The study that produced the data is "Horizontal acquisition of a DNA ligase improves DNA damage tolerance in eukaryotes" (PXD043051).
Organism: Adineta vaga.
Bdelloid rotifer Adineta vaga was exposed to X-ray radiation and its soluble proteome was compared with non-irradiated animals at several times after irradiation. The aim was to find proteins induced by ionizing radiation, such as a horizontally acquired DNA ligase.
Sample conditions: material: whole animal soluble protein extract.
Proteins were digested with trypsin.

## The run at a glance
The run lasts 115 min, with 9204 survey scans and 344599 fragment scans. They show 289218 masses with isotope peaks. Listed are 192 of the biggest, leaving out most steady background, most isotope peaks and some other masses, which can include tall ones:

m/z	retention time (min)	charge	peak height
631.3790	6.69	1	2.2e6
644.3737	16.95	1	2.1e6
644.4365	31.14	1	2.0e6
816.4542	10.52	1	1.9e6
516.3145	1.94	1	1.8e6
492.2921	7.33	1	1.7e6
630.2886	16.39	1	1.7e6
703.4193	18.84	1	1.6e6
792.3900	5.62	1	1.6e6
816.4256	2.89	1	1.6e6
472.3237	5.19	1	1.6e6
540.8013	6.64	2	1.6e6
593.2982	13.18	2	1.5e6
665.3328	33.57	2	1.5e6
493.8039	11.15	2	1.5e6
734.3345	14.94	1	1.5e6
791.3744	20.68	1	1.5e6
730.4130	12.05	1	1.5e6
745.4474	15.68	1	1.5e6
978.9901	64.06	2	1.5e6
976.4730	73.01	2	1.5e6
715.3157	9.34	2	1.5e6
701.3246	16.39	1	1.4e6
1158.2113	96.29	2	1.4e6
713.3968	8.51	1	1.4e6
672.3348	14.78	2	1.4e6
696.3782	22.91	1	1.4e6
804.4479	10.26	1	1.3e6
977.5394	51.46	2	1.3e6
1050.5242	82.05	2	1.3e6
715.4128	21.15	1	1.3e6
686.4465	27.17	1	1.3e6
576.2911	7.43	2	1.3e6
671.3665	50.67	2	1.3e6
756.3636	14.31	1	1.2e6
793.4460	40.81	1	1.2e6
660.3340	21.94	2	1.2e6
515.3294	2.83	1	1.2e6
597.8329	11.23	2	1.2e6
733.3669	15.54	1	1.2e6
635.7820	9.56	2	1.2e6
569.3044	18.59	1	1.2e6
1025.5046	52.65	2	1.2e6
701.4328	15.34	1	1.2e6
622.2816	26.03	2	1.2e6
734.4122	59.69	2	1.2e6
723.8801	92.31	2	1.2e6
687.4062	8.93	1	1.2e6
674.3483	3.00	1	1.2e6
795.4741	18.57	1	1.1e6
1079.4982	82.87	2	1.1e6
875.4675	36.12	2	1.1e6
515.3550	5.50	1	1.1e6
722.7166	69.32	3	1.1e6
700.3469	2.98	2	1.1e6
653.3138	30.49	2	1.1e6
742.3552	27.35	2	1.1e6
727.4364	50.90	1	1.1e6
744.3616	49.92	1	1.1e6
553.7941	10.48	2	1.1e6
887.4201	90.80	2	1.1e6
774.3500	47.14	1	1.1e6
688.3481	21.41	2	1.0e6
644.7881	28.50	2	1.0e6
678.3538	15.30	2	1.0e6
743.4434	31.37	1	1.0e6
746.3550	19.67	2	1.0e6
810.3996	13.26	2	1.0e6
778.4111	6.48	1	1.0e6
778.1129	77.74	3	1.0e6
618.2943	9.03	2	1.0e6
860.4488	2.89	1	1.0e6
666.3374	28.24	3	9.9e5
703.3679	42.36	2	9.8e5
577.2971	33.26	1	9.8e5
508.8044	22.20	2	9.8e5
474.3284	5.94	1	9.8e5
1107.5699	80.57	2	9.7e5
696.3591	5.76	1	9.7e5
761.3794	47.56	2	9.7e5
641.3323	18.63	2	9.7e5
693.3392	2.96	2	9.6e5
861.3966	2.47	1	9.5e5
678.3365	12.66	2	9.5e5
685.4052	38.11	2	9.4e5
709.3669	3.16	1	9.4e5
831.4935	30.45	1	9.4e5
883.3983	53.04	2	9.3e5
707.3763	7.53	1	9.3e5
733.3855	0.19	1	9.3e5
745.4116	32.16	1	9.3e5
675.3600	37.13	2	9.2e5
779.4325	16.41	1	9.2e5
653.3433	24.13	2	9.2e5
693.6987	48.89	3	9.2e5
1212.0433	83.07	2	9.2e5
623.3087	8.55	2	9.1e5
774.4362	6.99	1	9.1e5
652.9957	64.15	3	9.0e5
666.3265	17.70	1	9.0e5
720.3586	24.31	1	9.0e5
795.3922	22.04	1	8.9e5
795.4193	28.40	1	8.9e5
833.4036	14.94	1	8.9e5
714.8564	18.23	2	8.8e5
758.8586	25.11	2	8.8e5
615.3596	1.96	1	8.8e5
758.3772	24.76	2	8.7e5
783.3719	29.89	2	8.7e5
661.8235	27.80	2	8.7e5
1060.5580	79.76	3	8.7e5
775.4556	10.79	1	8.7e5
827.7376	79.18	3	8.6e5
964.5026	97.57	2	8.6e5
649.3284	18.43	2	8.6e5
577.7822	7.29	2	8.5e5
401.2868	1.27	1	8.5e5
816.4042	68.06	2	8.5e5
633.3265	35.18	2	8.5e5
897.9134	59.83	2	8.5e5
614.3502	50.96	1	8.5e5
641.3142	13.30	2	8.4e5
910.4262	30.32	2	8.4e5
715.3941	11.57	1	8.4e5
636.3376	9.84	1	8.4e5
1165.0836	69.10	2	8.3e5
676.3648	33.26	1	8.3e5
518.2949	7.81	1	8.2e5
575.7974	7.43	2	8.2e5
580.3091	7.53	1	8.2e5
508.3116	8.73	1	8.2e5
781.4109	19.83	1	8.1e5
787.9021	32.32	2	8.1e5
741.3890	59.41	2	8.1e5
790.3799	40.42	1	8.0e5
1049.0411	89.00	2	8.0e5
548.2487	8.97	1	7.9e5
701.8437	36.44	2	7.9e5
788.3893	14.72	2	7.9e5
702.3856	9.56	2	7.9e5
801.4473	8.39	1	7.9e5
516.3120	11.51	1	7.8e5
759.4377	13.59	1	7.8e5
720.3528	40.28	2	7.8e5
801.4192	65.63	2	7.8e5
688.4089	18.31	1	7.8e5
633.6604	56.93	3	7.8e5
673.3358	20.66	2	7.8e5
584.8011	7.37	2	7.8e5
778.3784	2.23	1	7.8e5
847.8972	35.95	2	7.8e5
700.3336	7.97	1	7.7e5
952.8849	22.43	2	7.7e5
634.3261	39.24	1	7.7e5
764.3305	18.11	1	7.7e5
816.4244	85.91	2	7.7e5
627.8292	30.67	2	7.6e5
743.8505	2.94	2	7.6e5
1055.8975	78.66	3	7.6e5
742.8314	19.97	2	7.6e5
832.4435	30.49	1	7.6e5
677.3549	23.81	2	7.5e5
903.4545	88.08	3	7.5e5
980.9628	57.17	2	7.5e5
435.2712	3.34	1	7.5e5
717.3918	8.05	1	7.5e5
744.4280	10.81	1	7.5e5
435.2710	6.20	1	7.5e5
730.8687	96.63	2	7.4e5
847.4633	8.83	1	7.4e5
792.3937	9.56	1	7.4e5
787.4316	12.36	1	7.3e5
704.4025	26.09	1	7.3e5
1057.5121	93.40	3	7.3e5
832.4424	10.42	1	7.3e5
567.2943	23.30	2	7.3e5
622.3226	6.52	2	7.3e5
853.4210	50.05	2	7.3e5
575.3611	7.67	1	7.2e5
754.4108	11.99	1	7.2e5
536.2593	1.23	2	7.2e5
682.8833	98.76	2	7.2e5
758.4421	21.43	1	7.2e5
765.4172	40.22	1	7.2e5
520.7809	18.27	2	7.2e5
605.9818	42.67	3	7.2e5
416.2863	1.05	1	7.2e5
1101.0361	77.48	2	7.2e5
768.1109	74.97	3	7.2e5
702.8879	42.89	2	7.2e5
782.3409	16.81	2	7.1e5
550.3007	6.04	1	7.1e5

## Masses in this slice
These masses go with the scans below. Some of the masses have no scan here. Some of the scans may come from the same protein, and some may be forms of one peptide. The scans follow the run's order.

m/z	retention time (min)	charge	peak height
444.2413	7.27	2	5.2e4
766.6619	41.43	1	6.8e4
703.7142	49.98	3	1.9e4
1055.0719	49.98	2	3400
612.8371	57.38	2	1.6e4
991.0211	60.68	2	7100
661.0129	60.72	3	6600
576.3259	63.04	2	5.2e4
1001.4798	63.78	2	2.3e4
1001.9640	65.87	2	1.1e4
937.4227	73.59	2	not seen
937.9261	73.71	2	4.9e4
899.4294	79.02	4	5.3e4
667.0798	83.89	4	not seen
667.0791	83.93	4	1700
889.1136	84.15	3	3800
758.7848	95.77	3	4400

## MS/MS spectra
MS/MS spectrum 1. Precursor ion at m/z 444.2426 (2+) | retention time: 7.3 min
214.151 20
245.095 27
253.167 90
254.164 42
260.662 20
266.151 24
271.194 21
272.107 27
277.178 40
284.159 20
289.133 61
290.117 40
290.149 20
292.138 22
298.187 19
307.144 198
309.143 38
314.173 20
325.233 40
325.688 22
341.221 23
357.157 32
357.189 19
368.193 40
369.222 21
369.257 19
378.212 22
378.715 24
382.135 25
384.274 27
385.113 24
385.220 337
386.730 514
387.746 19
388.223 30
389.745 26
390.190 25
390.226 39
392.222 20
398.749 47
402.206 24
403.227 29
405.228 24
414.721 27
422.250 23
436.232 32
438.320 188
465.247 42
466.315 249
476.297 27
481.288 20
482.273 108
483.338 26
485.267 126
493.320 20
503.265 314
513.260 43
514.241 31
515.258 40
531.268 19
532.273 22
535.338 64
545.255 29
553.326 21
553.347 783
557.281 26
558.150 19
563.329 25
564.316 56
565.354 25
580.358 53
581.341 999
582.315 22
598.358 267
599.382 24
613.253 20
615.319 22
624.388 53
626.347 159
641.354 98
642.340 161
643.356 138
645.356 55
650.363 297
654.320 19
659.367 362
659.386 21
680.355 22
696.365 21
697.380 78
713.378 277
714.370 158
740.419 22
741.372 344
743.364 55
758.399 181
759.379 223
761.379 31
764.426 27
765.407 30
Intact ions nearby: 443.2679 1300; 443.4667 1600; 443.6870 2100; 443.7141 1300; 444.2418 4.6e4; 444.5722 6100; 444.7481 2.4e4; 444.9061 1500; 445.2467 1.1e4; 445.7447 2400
Plausible peptides:
1. DIRPVC(+57.02)K	0.99
Protein: RNA helicase (EDS130_LOCUS20557, A0A814PXX2, Adineta ricciae)
Fragment ions:
| m/z | ion |
|---|---|
| 307.14 | y2 |
| 503.27 | y4 |
| 659.37 | y5 |
| 386.73 | y6++ |
| 385.22 | b3 |
| 482.27 | b4 |
| 581.34 | b5 |
| 741.37 | b6 |
| 289.13 | y2-H2O |
| 290.12 | y2-NH3 |
| 642.34 | y5-NH3 |
| 378.21 | y6-NH3++ |
| 368.19 | b3-NH3 |
| 465.25 | b4-NH3 |
| 563.33 | b5-H2O |
| 564.32 | b5-NH3 |
| 553.35 | a5 |
| 713.38 | a6 |
| 357.16 | PVC(+57.02) internal |
| 466.32 | IRPV internal |
| 513.26 | RPVC(+57.02) internal |

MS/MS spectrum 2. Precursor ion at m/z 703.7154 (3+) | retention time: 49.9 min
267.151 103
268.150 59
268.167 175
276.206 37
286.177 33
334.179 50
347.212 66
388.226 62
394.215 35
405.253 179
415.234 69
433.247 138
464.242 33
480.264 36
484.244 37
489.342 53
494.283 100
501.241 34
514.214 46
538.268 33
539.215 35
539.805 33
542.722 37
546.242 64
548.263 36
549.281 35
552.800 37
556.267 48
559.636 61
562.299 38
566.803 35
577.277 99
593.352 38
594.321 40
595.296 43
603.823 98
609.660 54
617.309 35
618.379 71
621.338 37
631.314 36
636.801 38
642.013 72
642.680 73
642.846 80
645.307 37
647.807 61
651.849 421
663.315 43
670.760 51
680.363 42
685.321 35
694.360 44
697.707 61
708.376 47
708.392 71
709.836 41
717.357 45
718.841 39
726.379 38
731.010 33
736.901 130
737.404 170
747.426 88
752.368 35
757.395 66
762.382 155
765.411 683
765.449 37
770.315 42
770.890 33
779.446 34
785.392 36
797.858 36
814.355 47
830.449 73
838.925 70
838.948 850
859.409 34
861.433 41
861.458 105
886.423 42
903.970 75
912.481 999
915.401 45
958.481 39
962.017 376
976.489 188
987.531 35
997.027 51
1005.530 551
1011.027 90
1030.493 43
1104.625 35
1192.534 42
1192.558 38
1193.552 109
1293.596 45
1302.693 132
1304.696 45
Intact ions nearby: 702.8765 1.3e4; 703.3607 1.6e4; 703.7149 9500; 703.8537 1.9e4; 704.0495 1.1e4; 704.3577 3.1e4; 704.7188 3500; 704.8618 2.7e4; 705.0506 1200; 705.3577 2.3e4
Plausible peptides:
1. VSVFFGGLPTKNDEETLKK	0.99
Protein: RNA helicase (EDS130_LOCUS20557, A0A814PXX2, Adineta ricciae)
Fragment ions:
| m/z | ion |
|---|---|
| 489.34 | y4 |
| 618.38 | y5 |
| 747.43 | y6 |
| 976.49 | y8 |
| 552.80 | y9++ |
| 1302.69 | y11 |
| 651.85 | y11++ |
| 708.39 | y12++ |
| 736.90 | y13++ |
| 765.41 | y14++ |
| 838.95 | y15++ |
| 912.48 | y16++ |
| 962.02 | y17++ |
| 286.18 | b3 |
| 433.25 | b4 |
| 694.36 | b7 |
| 1005.53 | b10 |
| 861.43 | b16++ |
| 958.48 | y8-H2O |
| 594.32 | y10-H2O++ |
| 642.85 | y11-H2O++ |
| 903.97 | y16-NH3++ |
| 997.03 | y18-NH3++ |
| 268.17 | b3-H2O |
| 415.23 | b4-H2O |
| 562.30 | b5-H2O |
| 987.53 | b10-H2O |
| 405.25 | a4 |
| 697.71 | prec-H2O+++ |
| 334.18 | SVF internal |
| 394.22 | VFF internal |
| 685.32 | PTKNDE internal |
| 737.40 | y13++ isotope |
Another precursor seems to contribute: LTSEDVVDQIC(+57.02)K (2+), giving b5 546.24, b6 645.31, y5 663.32, y6 762.38, b8 859.41, y7 861.46, y10 1192.56, y11 1293.60

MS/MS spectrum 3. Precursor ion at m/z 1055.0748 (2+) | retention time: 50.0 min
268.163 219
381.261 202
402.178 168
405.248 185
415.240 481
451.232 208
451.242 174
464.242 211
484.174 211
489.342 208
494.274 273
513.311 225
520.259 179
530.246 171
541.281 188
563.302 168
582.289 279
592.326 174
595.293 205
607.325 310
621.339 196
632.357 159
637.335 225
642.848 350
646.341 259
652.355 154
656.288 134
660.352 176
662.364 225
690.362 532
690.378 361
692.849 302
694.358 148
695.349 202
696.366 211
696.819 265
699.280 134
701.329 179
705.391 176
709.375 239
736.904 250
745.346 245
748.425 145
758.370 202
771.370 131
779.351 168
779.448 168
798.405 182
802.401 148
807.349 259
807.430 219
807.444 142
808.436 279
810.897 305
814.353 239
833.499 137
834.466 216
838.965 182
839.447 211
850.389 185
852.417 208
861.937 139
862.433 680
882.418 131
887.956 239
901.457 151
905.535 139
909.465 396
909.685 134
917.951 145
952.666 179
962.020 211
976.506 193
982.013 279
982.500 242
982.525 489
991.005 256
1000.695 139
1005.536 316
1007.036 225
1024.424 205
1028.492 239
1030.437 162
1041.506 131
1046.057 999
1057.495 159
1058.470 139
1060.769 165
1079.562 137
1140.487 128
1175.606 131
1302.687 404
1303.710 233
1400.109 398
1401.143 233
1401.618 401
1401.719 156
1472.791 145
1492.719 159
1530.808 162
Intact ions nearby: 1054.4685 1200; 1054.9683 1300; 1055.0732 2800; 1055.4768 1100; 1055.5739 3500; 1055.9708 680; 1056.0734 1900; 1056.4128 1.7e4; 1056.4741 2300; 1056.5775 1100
Same neutral mass as scan 2, in a different charge state and at about the same time. The peaks in common include scan 2's b7, b10, y4, y8, y11, y13++ and y17++.
Plausible peptides:
1. VSVFFGGLPTKNDEETLKK	0.90
Protein: RNA helicase (EDS130_LOCUS20557, A0A814PXX2, Adineta ricciae)
Fragment ions:
| m/z | ion |
|---|---|
| 489.34 | y4 |
| 976.51 | y8 |
| 1302.69 | y11 |
| 1472.79 | y13 |
| 736.90 | y13++ |
| 962.02 | y17++ |
| 637.34 | b6 |
| 694.36 | b7 |
| 807.44 | b8 |
| 1005.54 | b10 |
| 810.90 | b15++ |
| 917.95 | b17++ |
| 982.01 | b18++ |
| 642.85 | y11-H2O++ |
| 268.16 | b3-H2O |
| 415.24 | b4-H2O |
| 802.40 | b15-NH3++ |
| 852.42 | b16-H2O++ |
| 909.47 | b17-NH3++ |
| 779.45 | a8 |
| 1046.06 | prec-H2O++ |
| 451.23 | VFFG internal |

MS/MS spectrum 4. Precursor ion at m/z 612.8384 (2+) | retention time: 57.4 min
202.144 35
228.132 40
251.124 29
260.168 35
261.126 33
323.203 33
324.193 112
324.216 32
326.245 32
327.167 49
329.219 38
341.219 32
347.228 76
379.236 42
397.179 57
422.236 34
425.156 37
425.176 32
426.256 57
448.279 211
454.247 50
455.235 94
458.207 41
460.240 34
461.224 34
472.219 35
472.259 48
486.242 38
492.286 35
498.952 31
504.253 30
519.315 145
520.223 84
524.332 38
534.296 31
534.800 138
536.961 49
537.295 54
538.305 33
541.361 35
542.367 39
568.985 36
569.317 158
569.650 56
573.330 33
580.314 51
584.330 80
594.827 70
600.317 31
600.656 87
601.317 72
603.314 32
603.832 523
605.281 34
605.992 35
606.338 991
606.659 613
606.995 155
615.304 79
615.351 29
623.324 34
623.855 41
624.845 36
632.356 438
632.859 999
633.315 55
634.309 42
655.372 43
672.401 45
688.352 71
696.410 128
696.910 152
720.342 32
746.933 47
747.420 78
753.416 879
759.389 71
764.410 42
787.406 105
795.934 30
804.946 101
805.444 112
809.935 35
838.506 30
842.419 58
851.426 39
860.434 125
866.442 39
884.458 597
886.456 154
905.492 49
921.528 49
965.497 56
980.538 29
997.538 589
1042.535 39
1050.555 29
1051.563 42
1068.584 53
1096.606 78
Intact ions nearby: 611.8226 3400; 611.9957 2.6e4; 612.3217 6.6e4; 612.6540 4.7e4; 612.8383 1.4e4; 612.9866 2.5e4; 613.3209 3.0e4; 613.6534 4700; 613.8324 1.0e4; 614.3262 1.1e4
Plausible peptides:
1. QVLMFSATLSK	0.99
Protein: RNA helicase (EDS130_LOCUS20557, A0A814PXX2, Adineta ricciae)
Fragment ions:
| m/z | ion |
|---|---|
| 347.23 | y3 |
| 448.28 | y4 |
| 519.32 | y5 |
| 606.34 | y6 |
| 753.42 | y7 |
| 884.46 | y8 |
| 997.54 | y9 |
| 1096.61 | y10 |
| 228.13 | b2 |
| 341.22 | b3 |
| 472.26 | b4 |
| 329.22 | y3-H2O |
| 866.44 | y8-H2O |
| 323.20 | b3-H2O |
| 324.19 | b3-NH3 |
| 454.25 | b4-H2O |
| 455.24 | b4-NH3 |
| 601.32 | b5-H2O |
| 688.35 | b6-H2O |
| 759.39 | b7-H2O |
| 860.43 | b8-H2O |
| 603.83 | prec-H2O++ |

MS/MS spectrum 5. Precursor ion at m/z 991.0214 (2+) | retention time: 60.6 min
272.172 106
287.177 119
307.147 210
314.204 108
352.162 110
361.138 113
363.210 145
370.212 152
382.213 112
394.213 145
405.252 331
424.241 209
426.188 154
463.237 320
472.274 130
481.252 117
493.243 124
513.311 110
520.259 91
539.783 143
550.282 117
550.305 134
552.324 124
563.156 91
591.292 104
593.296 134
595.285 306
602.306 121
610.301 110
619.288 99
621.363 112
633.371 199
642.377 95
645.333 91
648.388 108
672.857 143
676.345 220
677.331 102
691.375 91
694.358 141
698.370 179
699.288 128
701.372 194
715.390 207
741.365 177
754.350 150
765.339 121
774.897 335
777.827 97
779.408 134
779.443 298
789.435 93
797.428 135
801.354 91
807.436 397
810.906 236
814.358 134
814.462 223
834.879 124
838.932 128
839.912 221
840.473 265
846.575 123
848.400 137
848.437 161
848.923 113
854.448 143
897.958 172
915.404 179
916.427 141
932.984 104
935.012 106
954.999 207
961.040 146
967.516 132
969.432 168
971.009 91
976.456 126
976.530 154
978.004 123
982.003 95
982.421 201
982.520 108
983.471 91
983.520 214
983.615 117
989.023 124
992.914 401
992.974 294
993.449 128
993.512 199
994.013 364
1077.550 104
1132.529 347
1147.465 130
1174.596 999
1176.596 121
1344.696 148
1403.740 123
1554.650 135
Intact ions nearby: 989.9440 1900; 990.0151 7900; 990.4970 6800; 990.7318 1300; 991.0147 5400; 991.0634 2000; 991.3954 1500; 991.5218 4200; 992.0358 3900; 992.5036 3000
Compared with scan 2, the neutral mass is about 128.10 Da lighter. The peaks in common include that scan's b7. Shifted by that mass, divided by the ion's charge: that scan's y8 to 848.40 (y7 here), y11 to 1174.60 (y10 here), y13++ to 672.86 (y12++ here), y14++ to 701.37 (y13++ here), y15++ to 774.90 (y14++ here).
Plausible peptides:
1. VSVFFGGLPTKNDEETLK	0.99
Protein: RNA helicase (EDS130_LOCUS20557, A0A814PXX2, Adineta ricciae)
Fragment ions:
| m/z | ion |
|---|---|
| 848.40 | y7 |
| 1077.55 | y9 |
| 1174.60 | y10 |
| 1344.70 | y12 |
| 672.86 | y12++ |
| 701.37 | y13++ |
| 774.90 | y14++ |
| 848.44 | y15++ |
| 897.96 | y16++ |
| 694.36 | b7 |
| 807.44 | b8 |
| 810.91 | b15++ |
| 472.27 | y4-H2O |
| 602.31 | y5-NH3 |
| 839.91 | y15-NH3++ |
| 932.98 | y17-NH3++ |
| 676.35 | b7-H2O |
| 789.44 | b8-H2O |
| 779.44 | a8 |
| 982.00 | prec-H2O++ |
| 982.52 | prec-NH3++ |
| 394.21 | VFF internal |

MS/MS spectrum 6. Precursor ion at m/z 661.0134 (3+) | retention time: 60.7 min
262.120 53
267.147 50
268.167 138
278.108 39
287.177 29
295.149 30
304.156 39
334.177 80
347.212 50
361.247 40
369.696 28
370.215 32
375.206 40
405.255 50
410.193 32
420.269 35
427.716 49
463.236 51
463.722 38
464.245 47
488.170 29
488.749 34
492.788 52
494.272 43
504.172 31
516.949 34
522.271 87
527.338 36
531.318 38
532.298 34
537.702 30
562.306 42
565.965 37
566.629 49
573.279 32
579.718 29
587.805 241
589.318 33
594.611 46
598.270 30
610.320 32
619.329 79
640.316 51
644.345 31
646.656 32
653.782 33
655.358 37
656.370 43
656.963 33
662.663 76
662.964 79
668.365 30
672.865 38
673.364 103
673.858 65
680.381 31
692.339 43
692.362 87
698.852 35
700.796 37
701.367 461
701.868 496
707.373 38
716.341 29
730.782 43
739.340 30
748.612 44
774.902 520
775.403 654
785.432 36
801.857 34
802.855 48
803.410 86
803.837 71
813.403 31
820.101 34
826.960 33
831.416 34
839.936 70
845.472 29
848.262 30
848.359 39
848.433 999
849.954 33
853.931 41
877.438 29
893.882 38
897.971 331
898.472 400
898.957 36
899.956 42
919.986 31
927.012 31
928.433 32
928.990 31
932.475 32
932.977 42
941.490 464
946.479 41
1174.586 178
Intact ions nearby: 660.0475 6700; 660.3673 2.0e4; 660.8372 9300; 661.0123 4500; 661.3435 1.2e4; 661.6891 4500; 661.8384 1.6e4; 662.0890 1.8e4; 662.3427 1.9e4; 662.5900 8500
Same neutral mass as scan 5, at another charge and at about the same time. Shared peaks include scan 5's y10, y12++, y13++, y14++, y15++ and y16++.
Plausible peptides:
1. VSVFFGGLPTKNDEETLK	0.99
Protein: RNA helicase (EDS130_LOCUS20557, A0A814PXX2, Adineta ricciae)
Fragment ions:
| m/z | ion |
|---|---|
| 361.25 | y3 |
| 619.33 | y5 |
| 488.75 | y8++ |
| 1174.59 | y10 |
| 587.81 | y10++ |
| 644.35 | y11++ |
| 672.87 | y12++ |
| 701.37 | y13++ |
| 774.90 | y14++ |
| 848.43 | y15++ |
| 897.97 | y16++ |
| 941.49 | y17++ |
| 716.34 | y6-H2O |
| 692.36 | y13-H2O++ |
| 839.94 | y15-NH3++ |
| 932.48 | y17-H2O++ |
| 932.98 | y17-NH3++ |
| 268.17 | b3-H2O |
| 562.31 | b5-H2O |
| 262.12 | FGG internal |
| 334.18 | SVF internal |
| 375.21 | FGGL internal |
| 701.87 | y13++ isotope |
| 775.40 | y14++ isotope |
| 898.47 | y16++ isotope |

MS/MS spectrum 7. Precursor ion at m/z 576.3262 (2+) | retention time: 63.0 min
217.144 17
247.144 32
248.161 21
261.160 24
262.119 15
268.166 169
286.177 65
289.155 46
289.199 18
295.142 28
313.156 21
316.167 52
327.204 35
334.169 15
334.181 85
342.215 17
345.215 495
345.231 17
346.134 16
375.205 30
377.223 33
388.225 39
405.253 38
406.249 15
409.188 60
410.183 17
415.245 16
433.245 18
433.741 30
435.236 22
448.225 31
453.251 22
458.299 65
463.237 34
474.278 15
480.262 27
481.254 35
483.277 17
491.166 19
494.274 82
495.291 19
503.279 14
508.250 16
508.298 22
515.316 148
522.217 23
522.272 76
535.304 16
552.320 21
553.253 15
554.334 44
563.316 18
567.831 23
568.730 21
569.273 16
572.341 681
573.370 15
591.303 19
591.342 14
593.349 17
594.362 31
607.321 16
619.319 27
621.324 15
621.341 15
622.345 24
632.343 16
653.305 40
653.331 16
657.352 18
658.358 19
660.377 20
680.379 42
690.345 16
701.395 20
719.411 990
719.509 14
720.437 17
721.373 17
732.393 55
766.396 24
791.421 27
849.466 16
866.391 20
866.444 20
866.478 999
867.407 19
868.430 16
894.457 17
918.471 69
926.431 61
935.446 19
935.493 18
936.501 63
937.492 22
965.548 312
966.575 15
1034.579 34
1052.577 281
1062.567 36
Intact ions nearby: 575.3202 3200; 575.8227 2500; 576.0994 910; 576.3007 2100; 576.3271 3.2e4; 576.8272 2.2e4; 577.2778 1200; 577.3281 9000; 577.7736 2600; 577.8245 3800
Relative to scan 6, the neutral mass is about 829.38 Da lighter. Moved by the same mass, divided by the ion's charge: that scan's y10 to 345.22 (y3 here), y15++ to 433.74 (y8++ here), y16++ to 483.28 (y9++ here).
Plausible peptides:
1. VSVFFGGLPTK	0.99
Protein: RNA helicase (EDS130_LOCUS20557, A0A814PXX2, Adineta ricciae)
Fragment ions:
| m/z | ion |
|---|---|
| 248.16 | y2 |
| 345.22 | y3 |
| 458.30 | y4 |
| 515.32 | y5 |
| 572.34 | y6 |
| 719.41 | y7 |
| 866.48 | y8 |
| 433.74 | y8++ |
| 965.55 | y9 |
| 483.28 | y9++ |
| 1052.58 | y10 |
| 286.18 | b3 |
| 433.25 | b4 |
| 327.20 | y3-H2O |
| 554.33 | y6-H2O |
| 701.40 | y7-H2O |
| 268.17 | b3-H2O |
| 619.32 | b6-H2O |
| 405.25 | a4 |
| 247.14 | VF internal |
| 262.12 | FGG internal |
| 295.14 | FF internal |
| 375.21 | FGGL internal |
| 409.19 | FFGG internal |

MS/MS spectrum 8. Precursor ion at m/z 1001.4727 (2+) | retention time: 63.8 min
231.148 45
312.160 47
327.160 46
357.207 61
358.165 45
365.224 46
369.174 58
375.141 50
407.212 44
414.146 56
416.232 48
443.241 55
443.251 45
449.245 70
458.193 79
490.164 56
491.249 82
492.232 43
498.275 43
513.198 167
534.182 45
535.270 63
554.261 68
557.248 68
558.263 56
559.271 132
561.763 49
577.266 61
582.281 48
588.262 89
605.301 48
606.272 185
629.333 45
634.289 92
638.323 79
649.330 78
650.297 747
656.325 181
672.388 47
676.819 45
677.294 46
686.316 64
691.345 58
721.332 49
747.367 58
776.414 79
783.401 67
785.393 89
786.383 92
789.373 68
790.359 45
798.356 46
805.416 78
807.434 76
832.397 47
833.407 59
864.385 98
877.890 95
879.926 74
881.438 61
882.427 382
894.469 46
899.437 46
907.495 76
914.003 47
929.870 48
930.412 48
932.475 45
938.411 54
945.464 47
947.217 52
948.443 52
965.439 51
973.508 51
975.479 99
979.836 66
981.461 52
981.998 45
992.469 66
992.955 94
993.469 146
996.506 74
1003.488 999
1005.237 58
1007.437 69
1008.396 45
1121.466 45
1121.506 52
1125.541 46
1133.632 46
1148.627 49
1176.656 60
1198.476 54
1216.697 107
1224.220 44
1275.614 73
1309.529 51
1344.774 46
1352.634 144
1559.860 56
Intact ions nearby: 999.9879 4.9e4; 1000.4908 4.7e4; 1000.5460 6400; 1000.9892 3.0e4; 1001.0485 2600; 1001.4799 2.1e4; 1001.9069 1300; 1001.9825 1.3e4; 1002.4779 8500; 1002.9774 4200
Plausible peptides:
1. KFMQDPMEIYIDNETK	0.90
Protein: RNA helicase (EDS130_LOCUS20557, A0A814PXX2, Adineta ricciae)
Fragment ions:
| m/z | ion |
|---|---|
| 491.25 | y4 |
| 606.27 | y5 |
| 882.43 | y7 |
| 1352.63 | y11 |
| 676.82 | y11++ |
| 798.36 | y13++ |
| 407.21 | b3 |
| 535.27 | b4 |
| 650.30 | b5 |
| 1007.44 | b8 |
| 877.89 | b14++ |
| 588.26 | y5-H2O |
| 554.26 | y9-NH3++ |
| 789.37 | y13-H2O++ |
| 992.47 | prec-H2O++ |
| 992.96 | prec-NH3++ |
| 634.29 | PMEIY internal |

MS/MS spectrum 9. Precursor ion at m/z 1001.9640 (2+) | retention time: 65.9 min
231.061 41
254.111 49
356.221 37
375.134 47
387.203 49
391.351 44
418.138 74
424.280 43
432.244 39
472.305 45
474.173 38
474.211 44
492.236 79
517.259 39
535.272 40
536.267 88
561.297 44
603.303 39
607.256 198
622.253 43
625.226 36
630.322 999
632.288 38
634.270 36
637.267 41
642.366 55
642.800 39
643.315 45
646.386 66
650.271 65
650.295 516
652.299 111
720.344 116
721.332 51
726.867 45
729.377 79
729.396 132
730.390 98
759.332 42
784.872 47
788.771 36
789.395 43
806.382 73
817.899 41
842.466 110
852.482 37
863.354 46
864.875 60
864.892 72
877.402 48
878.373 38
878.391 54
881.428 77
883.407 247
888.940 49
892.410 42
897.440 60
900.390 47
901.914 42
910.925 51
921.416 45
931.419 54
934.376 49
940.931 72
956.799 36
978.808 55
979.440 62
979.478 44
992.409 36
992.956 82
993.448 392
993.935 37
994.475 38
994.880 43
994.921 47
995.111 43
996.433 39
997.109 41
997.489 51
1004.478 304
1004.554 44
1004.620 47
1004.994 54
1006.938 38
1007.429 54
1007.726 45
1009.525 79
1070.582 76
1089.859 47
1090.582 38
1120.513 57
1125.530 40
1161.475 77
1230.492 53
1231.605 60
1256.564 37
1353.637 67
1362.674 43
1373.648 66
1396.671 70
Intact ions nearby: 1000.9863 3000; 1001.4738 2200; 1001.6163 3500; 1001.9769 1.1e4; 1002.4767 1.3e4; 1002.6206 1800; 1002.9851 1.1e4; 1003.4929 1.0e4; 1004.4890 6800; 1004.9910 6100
Plausible peptides:
1. KFMQDPMEIYIDDETK	0.99
Protein: RNA helicase (EDS130_LOCUS20557, A0A814PXX2, Adineta ricciae) (or a close relative)
Fragment ions:
| m/z | ion |
|---|---|
| 492.24 | y4 |
| 607.26 | y5 |
| 720.34 | y6 |
| 883.41 | y7 |
| 1125.53 | y9 |
| 1256.56 | y10 |
| 1353.64 | y11 |
| 535.27 | b4 |
| 650.30 | b5 |
| 878.39 | b7 |
| 1007.43 | b8 |
| 1120.51 | b9 |
| 1396.67 | b11 |
| 474.21 | y4-H2O |
| 979.48 | y8-NH3 |
| 517.26 | b4-H2O |
| 632.29 | b5-H2O |
| 979.44 | a8 |
| 992.96 | prec-H2O++ |
| 993.45 | prec-NH3++ |
| 375.13 | MQD internal |

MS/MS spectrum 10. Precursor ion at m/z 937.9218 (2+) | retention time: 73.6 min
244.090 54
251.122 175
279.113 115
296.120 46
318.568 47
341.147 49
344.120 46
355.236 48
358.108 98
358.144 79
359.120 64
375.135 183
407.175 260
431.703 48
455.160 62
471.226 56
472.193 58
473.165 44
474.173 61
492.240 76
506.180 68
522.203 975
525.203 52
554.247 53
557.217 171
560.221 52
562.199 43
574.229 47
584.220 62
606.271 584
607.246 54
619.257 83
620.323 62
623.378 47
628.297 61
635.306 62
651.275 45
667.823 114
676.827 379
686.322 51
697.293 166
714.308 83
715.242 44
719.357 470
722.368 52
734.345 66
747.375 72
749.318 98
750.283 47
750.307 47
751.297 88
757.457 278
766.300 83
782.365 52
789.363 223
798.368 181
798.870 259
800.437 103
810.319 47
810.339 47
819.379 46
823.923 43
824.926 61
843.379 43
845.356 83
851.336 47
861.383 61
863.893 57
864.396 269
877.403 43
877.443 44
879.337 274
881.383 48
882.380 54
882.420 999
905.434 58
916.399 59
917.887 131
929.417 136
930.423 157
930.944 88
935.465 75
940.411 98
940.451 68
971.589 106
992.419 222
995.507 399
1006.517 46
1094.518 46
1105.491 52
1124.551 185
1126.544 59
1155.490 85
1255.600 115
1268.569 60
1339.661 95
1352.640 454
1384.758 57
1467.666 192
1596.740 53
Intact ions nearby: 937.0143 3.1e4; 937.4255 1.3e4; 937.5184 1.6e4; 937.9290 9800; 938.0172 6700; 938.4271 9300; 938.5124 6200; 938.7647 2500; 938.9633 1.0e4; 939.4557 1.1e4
Plausible peptides:
1. FMQDPMEIYIDNETK selected as M+1	0.90
Protein: RNA helicase (EDS130_LOCUS20557, A0A814PXX2, Adineta ricciae)
Fragment ions:
| m/z | ion |
|---|---|
| 606.27 | y5 |
| 719.36 | y6 |
| 882.42 | y7 |
| 995.51 | y8 |
| 1124.55 | y9 |
| 1255.60 | y10 |
| 628.30 | y10++ |
| 1352.64 | y11 |
| 676.83 | y11++ |
| 1467.67 | y12 |
| 734.35 | y12++ |
| 798.37 | y13++ |
| 863.89 | y14++ |
| 279.11 | b2 |
| 407.18 | b3 |
| 522.20 | b4 |
| 619.26 | b5 |
| 750.31 | b6 |
| 879.34 | b7 |
| 992.42 | b8 |
| 1155.49 | b9 |
| 1268.57 | b10 |
| 667.82 | y11-H2O++ |
| 789.36 | y13-H2O++ |
| 251.12 | a2 |
| 341.15 | QDP internal |
| 358.14 | PME internal |
| 359.12 | DNE internal |
| 375.14 | MQD internal |
| 471.23 | PMEI internal |
| 747.38 | PMEIYI internal |
| 798.87 | y13++ isotope |
| 864.40 | y14++ isotope |

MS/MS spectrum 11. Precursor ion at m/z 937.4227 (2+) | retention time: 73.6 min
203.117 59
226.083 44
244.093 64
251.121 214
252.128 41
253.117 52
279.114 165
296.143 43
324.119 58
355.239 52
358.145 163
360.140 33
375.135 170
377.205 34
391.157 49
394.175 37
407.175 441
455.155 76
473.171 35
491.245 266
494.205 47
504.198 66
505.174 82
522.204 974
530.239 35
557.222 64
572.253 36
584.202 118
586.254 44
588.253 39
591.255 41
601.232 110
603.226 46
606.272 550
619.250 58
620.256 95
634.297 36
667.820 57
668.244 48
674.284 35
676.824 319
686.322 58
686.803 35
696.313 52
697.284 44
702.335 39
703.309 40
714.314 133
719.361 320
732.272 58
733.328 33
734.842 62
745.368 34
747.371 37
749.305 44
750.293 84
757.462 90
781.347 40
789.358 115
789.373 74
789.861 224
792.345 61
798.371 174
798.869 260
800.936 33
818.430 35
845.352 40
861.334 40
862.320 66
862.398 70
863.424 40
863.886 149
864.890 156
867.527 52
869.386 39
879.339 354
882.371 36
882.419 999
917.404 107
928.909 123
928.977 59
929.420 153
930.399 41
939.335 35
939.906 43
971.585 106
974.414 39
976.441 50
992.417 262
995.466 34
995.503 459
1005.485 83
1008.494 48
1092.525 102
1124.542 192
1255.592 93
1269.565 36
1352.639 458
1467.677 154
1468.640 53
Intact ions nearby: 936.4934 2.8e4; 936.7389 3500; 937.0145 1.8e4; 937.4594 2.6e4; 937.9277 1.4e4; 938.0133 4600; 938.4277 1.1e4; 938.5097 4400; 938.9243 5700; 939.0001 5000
Compared with scan 8, this peptide measures about 128.10 Da lighter. Shared peaks include scan 8's y4, y5, y7, y11, y11++ and y13++. Moved by the same mass: that scan's b3 to 279.11 (b2 here), b4 to 407.18 (b3 here), b5 to 522.20 (b4 here), b8 to 879.34 (b7 here).
Plausible peptides:
1. FMQDPMEIYIDNETK	0.99
Protein: RNA helicase (EDS130_LOCUS20557, A0A814PXX2, Adineta ricciae)
Fragment ions:
| m/z | ion |
|---|---|
| 377.21 | y3 |
| 491.25 | y4 |
| 606.27 | y5 |
| 719.36 | y6 |
| 882.42 | y7 |
| 995.50 | y8 |
| 1124.54 | y9 |
| 1255.59 | y10 |
| 1352.64 | y11 |
| 676.82 | y11++ |
| 1467.68 | y12 |
| 798.37 | y13++ |
| 863.89 | y14++ |
| 279.11 | b2 |
| 407.18 | b3 |
| 522.20 | b4 |
| 619.25 | b5 |
| 750.29 | b6 |
| 879.34 | b7 |
| 992.42 | b8 |
| 588.25 | y5-H2O |
| 702.34 | y6-NH3 |
| 667.82 | y11-H2O++ |
| 789.36 | y13-H2O++ |
| 789.86 | y13-NH3++ |
| 504.20 | b4-H2O |
| 505.17 | b4-NH3 |
| 601.23 | b5-H2O |
| 732.27 | b6-H2O |
| 861.33 | b7-H2O |
| 862.32 | b7-NH3 |
| 974.41 | b8-H2O |
| 251.12 | a2 |
| 494.21 | a4 |
| 591.26 | a5 |
| 928.91 | prec-NH3++ |
| 244.09 | QD internal |
| 358.15 | PME internal |
| 375.14 | MQD internal |
| 473.17 | DPME internal |
| 747.37 | PMEIYI internal |
| 798.87 | y13++ isotope |

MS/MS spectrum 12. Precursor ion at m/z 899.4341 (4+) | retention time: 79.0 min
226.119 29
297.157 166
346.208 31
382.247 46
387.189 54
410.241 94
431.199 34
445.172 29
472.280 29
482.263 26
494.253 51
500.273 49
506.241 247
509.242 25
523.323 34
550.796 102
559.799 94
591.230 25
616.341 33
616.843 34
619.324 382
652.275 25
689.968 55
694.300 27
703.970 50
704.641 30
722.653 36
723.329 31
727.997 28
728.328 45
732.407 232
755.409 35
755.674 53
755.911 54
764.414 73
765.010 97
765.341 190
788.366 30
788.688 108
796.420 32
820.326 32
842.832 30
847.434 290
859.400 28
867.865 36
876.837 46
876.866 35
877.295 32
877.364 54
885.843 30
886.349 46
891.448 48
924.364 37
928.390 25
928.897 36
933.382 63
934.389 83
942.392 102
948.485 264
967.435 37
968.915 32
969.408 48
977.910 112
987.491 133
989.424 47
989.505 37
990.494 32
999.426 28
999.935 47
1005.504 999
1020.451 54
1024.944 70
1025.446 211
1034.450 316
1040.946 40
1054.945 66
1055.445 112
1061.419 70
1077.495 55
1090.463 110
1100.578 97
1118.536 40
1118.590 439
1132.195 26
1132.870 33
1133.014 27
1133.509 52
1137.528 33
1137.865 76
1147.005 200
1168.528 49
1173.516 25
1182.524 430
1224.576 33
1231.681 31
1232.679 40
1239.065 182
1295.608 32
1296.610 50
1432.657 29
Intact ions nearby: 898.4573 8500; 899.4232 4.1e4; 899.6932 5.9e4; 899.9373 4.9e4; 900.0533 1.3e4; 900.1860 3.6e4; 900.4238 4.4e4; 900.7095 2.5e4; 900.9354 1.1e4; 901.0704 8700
Plausible peptides:
1. AIMDC(+57.02)GFEHPSEVQHESIPQAILGTDIVC(+71.04)QAK	0.75
2. anything else	0.25
Protein: RNA helicase (EDS130_LOCUS20557, A0A814PXX2, Adineta ricciae), if the peptide is right
Fragment ions:
| m/z | ion |
|---|---|
| 346.21 | y3 |
| 619.32 | y5 |
| 732.41 | y6 |
| 847.43 | y7 |
| 948.49 | y8 |
| 1005.50 | y9 |
| 1118.59 | y10 |
| 559.80 | y10++ |
| 1231.68 | y11 |
| 616.34 | y11++ |
| 764.41 | y14++ |
| 1137.53 | y30+++ |
| 431.20 | b4 |
| 591.23 | b5 |
| 924.36 | b8 |
| 1061.42 | b9 |
| 934.39 | b16++ |
| 977.91 | b17++ |
| 652.28 | b17+++ |
| 1034.45 | b18++ |
| 689.97 | b18+++ |
| 1147.01 | b20++ |
| 765.01 | b20+++ |
| 1182.52 | b21++ |
| 788.69 | b21+++ |
| 1239.07 | b22++ |
| 1295.61 | b23++ |
| 987.49 | y9-H2O |
| 494.25 | y9-H2O++ |
| 1100.58 | y10-H2O |
| 550.80 | y10-H2O++ |
| 755.41 | y14-H2O++ |
| 1025.45 | b18-H2O++ |
| 1173.52 | b21-H2O++ |
| 226.12 | PQ internal |
| 297.16 | PQA internal |
| 387.19 | LGTD internal |
| 410.24 | IPQA internal |
| 523.32 | PQAIL internal |
| 616.84 | y11++ isotope |
| 755.91 | y14-H2O++ isotope |
| 765.34 | b20+++ isotope |
| 1137.87 | y30+++ isotope |
| 1232.68 | y11 isotope |

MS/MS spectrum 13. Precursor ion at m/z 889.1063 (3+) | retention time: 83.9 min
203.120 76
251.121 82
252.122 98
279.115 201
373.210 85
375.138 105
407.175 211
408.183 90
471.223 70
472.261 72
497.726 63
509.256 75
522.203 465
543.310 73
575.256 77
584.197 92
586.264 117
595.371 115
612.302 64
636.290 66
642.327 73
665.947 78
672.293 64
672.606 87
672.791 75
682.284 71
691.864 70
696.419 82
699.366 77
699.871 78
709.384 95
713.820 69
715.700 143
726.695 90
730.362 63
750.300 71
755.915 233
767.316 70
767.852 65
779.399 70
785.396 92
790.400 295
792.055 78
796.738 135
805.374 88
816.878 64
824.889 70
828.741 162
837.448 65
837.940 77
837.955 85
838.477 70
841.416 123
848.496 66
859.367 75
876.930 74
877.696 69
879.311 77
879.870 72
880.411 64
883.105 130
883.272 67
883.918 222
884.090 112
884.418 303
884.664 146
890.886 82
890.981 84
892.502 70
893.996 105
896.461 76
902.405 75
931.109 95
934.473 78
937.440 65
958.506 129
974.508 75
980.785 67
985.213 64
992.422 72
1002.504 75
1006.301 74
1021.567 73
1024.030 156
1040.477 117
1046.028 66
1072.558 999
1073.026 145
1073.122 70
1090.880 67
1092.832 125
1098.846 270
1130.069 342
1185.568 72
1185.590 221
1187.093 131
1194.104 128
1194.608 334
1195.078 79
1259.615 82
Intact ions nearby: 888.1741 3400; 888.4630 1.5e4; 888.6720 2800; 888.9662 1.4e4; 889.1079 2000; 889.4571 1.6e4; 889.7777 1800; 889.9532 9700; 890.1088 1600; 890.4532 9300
Plausible peptides:
1. FMQDPMEIYIDDETKLTLHGLR	0.99
Protein: RNA helicase (EDS130_LOCUS20557, A0A814PXX2, Adineta ricciae) (or a close relative)
Fragment ions:
| m/z | ion |
|---|---|
| 595.37 | y5 |
| 696.42 | y6 |
| 699.37 | y12++ |
| 755.92 | y13++ |
| 837.45 | y14++ |
| 894.00 | y15++ |
| 958.51 | y16++ |
| 1024.03 | y17++ |
| 1072.56 | y18++ |
| 1130.07 | y19++ |
| 1194.10 | y20++ |
| 1259.62 | y21++ |
| 279.12 | b2 |
| 407.18 | b3 |
| 522.20 | b4 |
| 750.30 | b6 |
| 992.42 | b8 |
| 1185.59 | y20-NH3++ |
| 251.12 | a2 |
| 883.11 | prec-H2O+++ |
| 699.87 | y12++ isotope |
| 837.96 | y14++ isotope |
| 1194.61 | y20++ isotope |

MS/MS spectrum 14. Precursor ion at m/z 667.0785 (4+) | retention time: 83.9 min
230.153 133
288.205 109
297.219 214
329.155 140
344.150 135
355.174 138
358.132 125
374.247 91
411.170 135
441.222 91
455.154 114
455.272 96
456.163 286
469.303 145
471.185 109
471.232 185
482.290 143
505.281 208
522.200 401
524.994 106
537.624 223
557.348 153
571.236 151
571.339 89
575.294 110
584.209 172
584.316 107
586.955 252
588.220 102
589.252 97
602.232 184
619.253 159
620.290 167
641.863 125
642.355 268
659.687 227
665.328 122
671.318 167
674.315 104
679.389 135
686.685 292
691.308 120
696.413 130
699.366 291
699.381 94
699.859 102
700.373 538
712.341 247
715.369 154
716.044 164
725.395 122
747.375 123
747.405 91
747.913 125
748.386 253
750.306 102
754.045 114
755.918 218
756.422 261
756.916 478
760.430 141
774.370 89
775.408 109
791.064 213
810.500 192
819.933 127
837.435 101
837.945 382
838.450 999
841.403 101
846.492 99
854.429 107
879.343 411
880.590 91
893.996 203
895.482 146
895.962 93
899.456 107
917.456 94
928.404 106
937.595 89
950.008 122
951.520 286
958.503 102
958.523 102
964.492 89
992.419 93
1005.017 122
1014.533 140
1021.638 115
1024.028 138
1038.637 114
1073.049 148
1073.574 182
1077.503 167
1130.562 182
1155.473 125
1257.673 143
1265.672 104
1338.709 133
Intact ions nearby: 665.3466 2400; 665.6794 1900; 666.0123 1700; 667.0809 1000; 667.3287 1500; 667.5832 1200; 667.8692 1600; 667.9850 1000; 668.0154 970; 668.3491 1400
The same neutral mass as scan 13, in a different charge state and at about the same time. Recurring here: that scan's b8, y6, y12++, y13++, y14++, y15++, y16++ and y17++.
Plausible peptides:
1. FMQDPMEIYIDDETKLTLHGLR	0.99
Protein: RNA helicase (EDS130_LOCUS20557, A0A814PXX2, Adineta ricciae) (or a close relative)
Fragment ions:
| m/z | ion |
|---|---|
| 288.21 | y2 |
| 482.29 | y4 |
| 696.41 | y6 |
| 937.60 | y8 |
| 469.30 | y8++ |
| 1038.64 | y9 |
| 641.86 | y11++ |
| 699.37 | y12++ |
| 755.92 | y13++ |
| 837.44 | y14++ |
| 894.00 | y15++ |
| 958.50 | y16++ |
| 1024.03 | y17++ |
| 715.37 | y18+++ |
| 522.20 | b4 |
| 619.25 | b5 |
| 750.31 | b6 |
| 879.34 | b7 |
| 992.42 | b8 |
| 1155.47 | b9 |
| 774.37 | b19+++ |
| 679.39 | y6-NH3 |
| 1265.67 | y11-NH3 |
| 747.41 | y13-NH3++ |
| 950.01 | y16-NH3++ |
| 602.23 | b5-NH3 |
| 747.38 | PMEIYI internal |
| 747.91 | y13-NH3++ isotope |
| 756.42 | y13++ isotope |

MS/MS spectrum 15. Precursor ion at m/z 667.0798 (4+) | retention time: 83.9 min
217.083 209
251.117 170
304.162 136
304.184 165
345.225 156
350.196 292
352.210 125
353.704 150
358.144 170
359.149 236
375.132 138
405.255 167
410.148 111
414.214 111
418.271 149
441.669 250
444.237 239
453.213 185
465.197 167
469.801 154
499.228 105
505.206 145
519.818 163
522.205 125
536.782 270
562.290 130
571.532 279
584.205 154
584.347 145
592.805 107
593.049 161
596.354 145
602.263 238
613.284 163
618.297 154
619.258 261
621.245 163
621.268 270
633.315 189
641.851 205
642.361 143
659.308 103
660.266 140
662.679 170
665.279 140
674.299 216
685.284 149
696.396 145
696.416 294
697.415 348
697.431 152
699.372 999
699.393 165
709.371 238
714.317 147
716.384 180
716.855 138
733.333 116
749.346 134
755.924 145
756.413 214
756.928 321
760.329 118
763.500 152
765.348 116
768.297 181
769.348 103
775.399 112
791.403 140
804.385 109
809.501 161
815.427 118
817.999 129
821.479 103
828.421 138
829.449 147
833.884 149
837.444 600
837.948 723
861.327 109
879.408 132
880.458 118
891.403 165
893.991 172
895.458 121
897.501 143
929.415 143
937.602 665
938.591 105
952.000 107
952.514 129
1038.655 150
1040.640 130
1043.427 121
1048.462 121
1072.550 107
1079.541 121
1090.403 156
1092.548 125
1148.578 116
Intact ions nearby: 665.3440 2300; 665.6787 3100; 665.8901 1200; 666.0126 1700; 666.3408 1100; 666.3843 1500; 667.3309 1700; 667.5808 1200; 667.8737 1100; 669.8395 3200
The same precursor as scan 14 and at about the same time. Recurring here: scan 14's y6, y8, y9, y11++, y12++, y13++, y14++ and y15++.
Plausible peptides:
1. FMQDPMEIYIDDETKLTLHGLR	0.99
Protein: RNA helicase (EDS130_LOCUS20557, A0A814PXX2, Adineta ricciae) (or a close relative)
Fragment ions:
| m/z | ion |
|---|---|
| 345.23 | y3 |
| 696.42 | y6 |
| 809.50 | y7 |
| 405.26 | y7++ |
| 937.60 | y8 |
| 1038.66 | y9 |
| 519.82 | y9++ |
| 584.35 | y10++ |
| 641.85 | y11++ |
| 699.37 | y12++ |
| 755.92 | y13++ |
| 837.44 | y14++ |
| 893.99 | y15++ |
| 1072.55 | y18++ |
| 522.21 | b4 |
| 619.26 | b5 |
| 861.33 | b7-H2O |
| 251.12 | a2 |
| 358.14 | PME internal |
| 375.13 | MQD internal |
| 837.95 | y14++ isotope |

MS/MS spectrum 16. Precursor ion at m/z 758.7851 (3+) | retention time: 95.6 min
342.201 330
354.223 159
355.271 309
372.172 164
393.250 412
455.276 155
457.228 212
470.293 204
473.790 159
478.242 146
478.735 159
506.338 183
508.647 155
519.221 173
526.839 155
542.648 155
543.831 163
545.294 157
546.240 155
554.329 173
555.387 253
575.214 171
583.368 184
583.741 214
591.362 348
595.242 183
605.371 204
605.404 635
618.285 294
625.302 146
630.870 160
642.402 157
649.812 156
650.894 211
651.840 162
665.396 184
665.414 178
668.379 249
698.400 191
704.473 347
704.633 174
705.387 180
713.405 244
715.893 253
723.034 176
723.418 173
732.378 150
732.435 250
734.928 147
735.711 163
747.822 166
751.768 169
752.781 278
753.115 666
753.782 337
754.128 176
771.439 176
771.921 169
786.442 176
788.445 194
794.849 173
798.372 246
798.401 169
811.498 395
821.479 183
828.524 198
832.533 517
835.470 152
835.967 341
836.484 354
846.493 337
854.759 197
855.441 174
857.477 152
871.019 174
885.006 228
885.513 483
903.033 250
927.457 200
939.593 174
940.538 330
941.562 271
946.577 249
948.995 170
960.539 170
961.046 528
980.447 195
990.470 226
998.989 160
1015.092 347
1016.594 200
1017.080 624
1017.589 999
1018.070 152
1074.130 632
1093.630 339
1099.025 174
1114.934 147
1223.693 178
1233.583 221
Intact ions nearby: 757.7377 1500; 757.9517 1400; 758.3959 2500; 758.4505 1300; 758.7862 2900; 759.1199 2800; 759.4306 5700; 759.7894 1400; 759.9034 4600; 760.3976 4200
Plausible peptides:
1. KLIDLLDKLEFNQVVIFVK	0.99
Protein: RNA helicase (EDS130_LOCUS20557, A0A814PXX2, Adineta ricciae)
Fragment ions:
| m/z | ion |
|---|---|
| 393.25 | y3 |
| 506.34 | y4 |
| 605.40 | y5 |
| 704.47 | y6 |
| 832.53 | y7 |
| 946.58 | y8 |
| 473.79 | y8++ |
| 1093.63 | y9 |
| 668.38 | y11++ |
| 732.44 | y12++ |
| 846.49 | y14++ |
| 903.03 | y15++ |
| 960.54 | y16++ |
| 1017.08 | y17++ |
| 355.27 | b3 |
| 470.29 | b4 |
| 811.50 | b7 |
| 939.59 | b8 |
| 526.84 | b9++ |
| 591.36 | b10++ |
| 835.47 | b14++ |
| 885.01 | b15++ |
| 941.56 | b16++ |
| 1015.09 | b17++ |
| 723.42 | y12-H2O++ |
| 713.41 | b12-NH3++ |
| 752.78 | prec-H2O+++ |
| 753.12 | prec-NH3+++ |
| 342.20 | LID internal |
| 457.23 | DLLD internal |
| 519.22 | EFNQ internal |
| 1017.59 | y17++ isotope |

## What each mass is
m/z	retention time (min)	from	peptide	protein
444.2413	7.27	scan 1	DIRPVC(+57.02)K	RNA helicase (A0A814PXX2)
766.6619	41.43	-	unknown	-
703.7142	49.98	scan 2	VSVFFGGLPTKNDEETLKK	RNA helicase (A0A814PXX2)
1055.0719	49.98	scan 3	VSVFFGGLPTKNDEETLKK	RNA helicase (A0A814PXX2)
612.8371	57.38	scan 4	QVLMFSATLSK	RNA helicase (A0A814PXX2)
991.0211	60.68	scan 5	VSVFFGGLPTKNDEETLK	RNA helicase (A0A814PXX2)
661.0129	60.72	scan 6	VSVFFGGLPTKNDEETLK	RNA helicase (A0A814PXX2)
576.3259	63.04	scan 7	VSVFFGGLPTK	RNA helicase (A0A814PXX2)
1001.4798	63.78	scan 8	KFMQDPMEIYIDNETK	RNA helicase (A0A814PXX2)
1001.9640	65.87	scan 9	KFMQDPMEIYIDDETK	RNA helicase (A0A814PXX2) (or a close relative)
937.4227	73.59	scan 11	FMQDPMEIYIDNETK	RNA helicase (A0A814PXX2)
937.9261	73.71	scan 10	FMQDPMEIYIDNETK selected as M+1	RNA helicase (A0A814PXX2)
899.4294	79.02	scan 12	AIMDC(+57.02)GFEHPSEVQHESIPQAILGTDIVC(+71.04)QAK (uncertain)	RNA helicase (A0A814PXX2), if the peptide is right
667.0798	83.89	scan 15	FMQDPMEIYIDDETKLTLHGLR	RNA helicase (A0A814PXX2) (or a close relative)
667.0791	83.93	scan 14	FMQDPMEIYIDDETKLTLHGLR	RNA helicase (A0A814PXX2) (or a close relative)
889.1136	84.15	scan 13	FMQDPMEIYIDDETKLTLHGLR	RNA helicase (A0A814PXX2) (or a close relative)
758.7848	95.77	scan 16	KLIDLLDKLEFNQVVIFVK	RNA helicase (A0A814PXX2)

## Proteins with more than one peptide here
- Scans 1, 2, 3, 4, 5, 6, 7, 8, 9, 10, 11, 13, 14, 15 and 16: 10 peptides of RNA helicase (EDS130_LOCUS20557, A0A814PXX2, Adineta ricciae). These scans cover residues 158-176, 236-276 and 290-308 of its 440 residues. 2 of the peptides could also come from a close relative. Scan 12 may belong here too.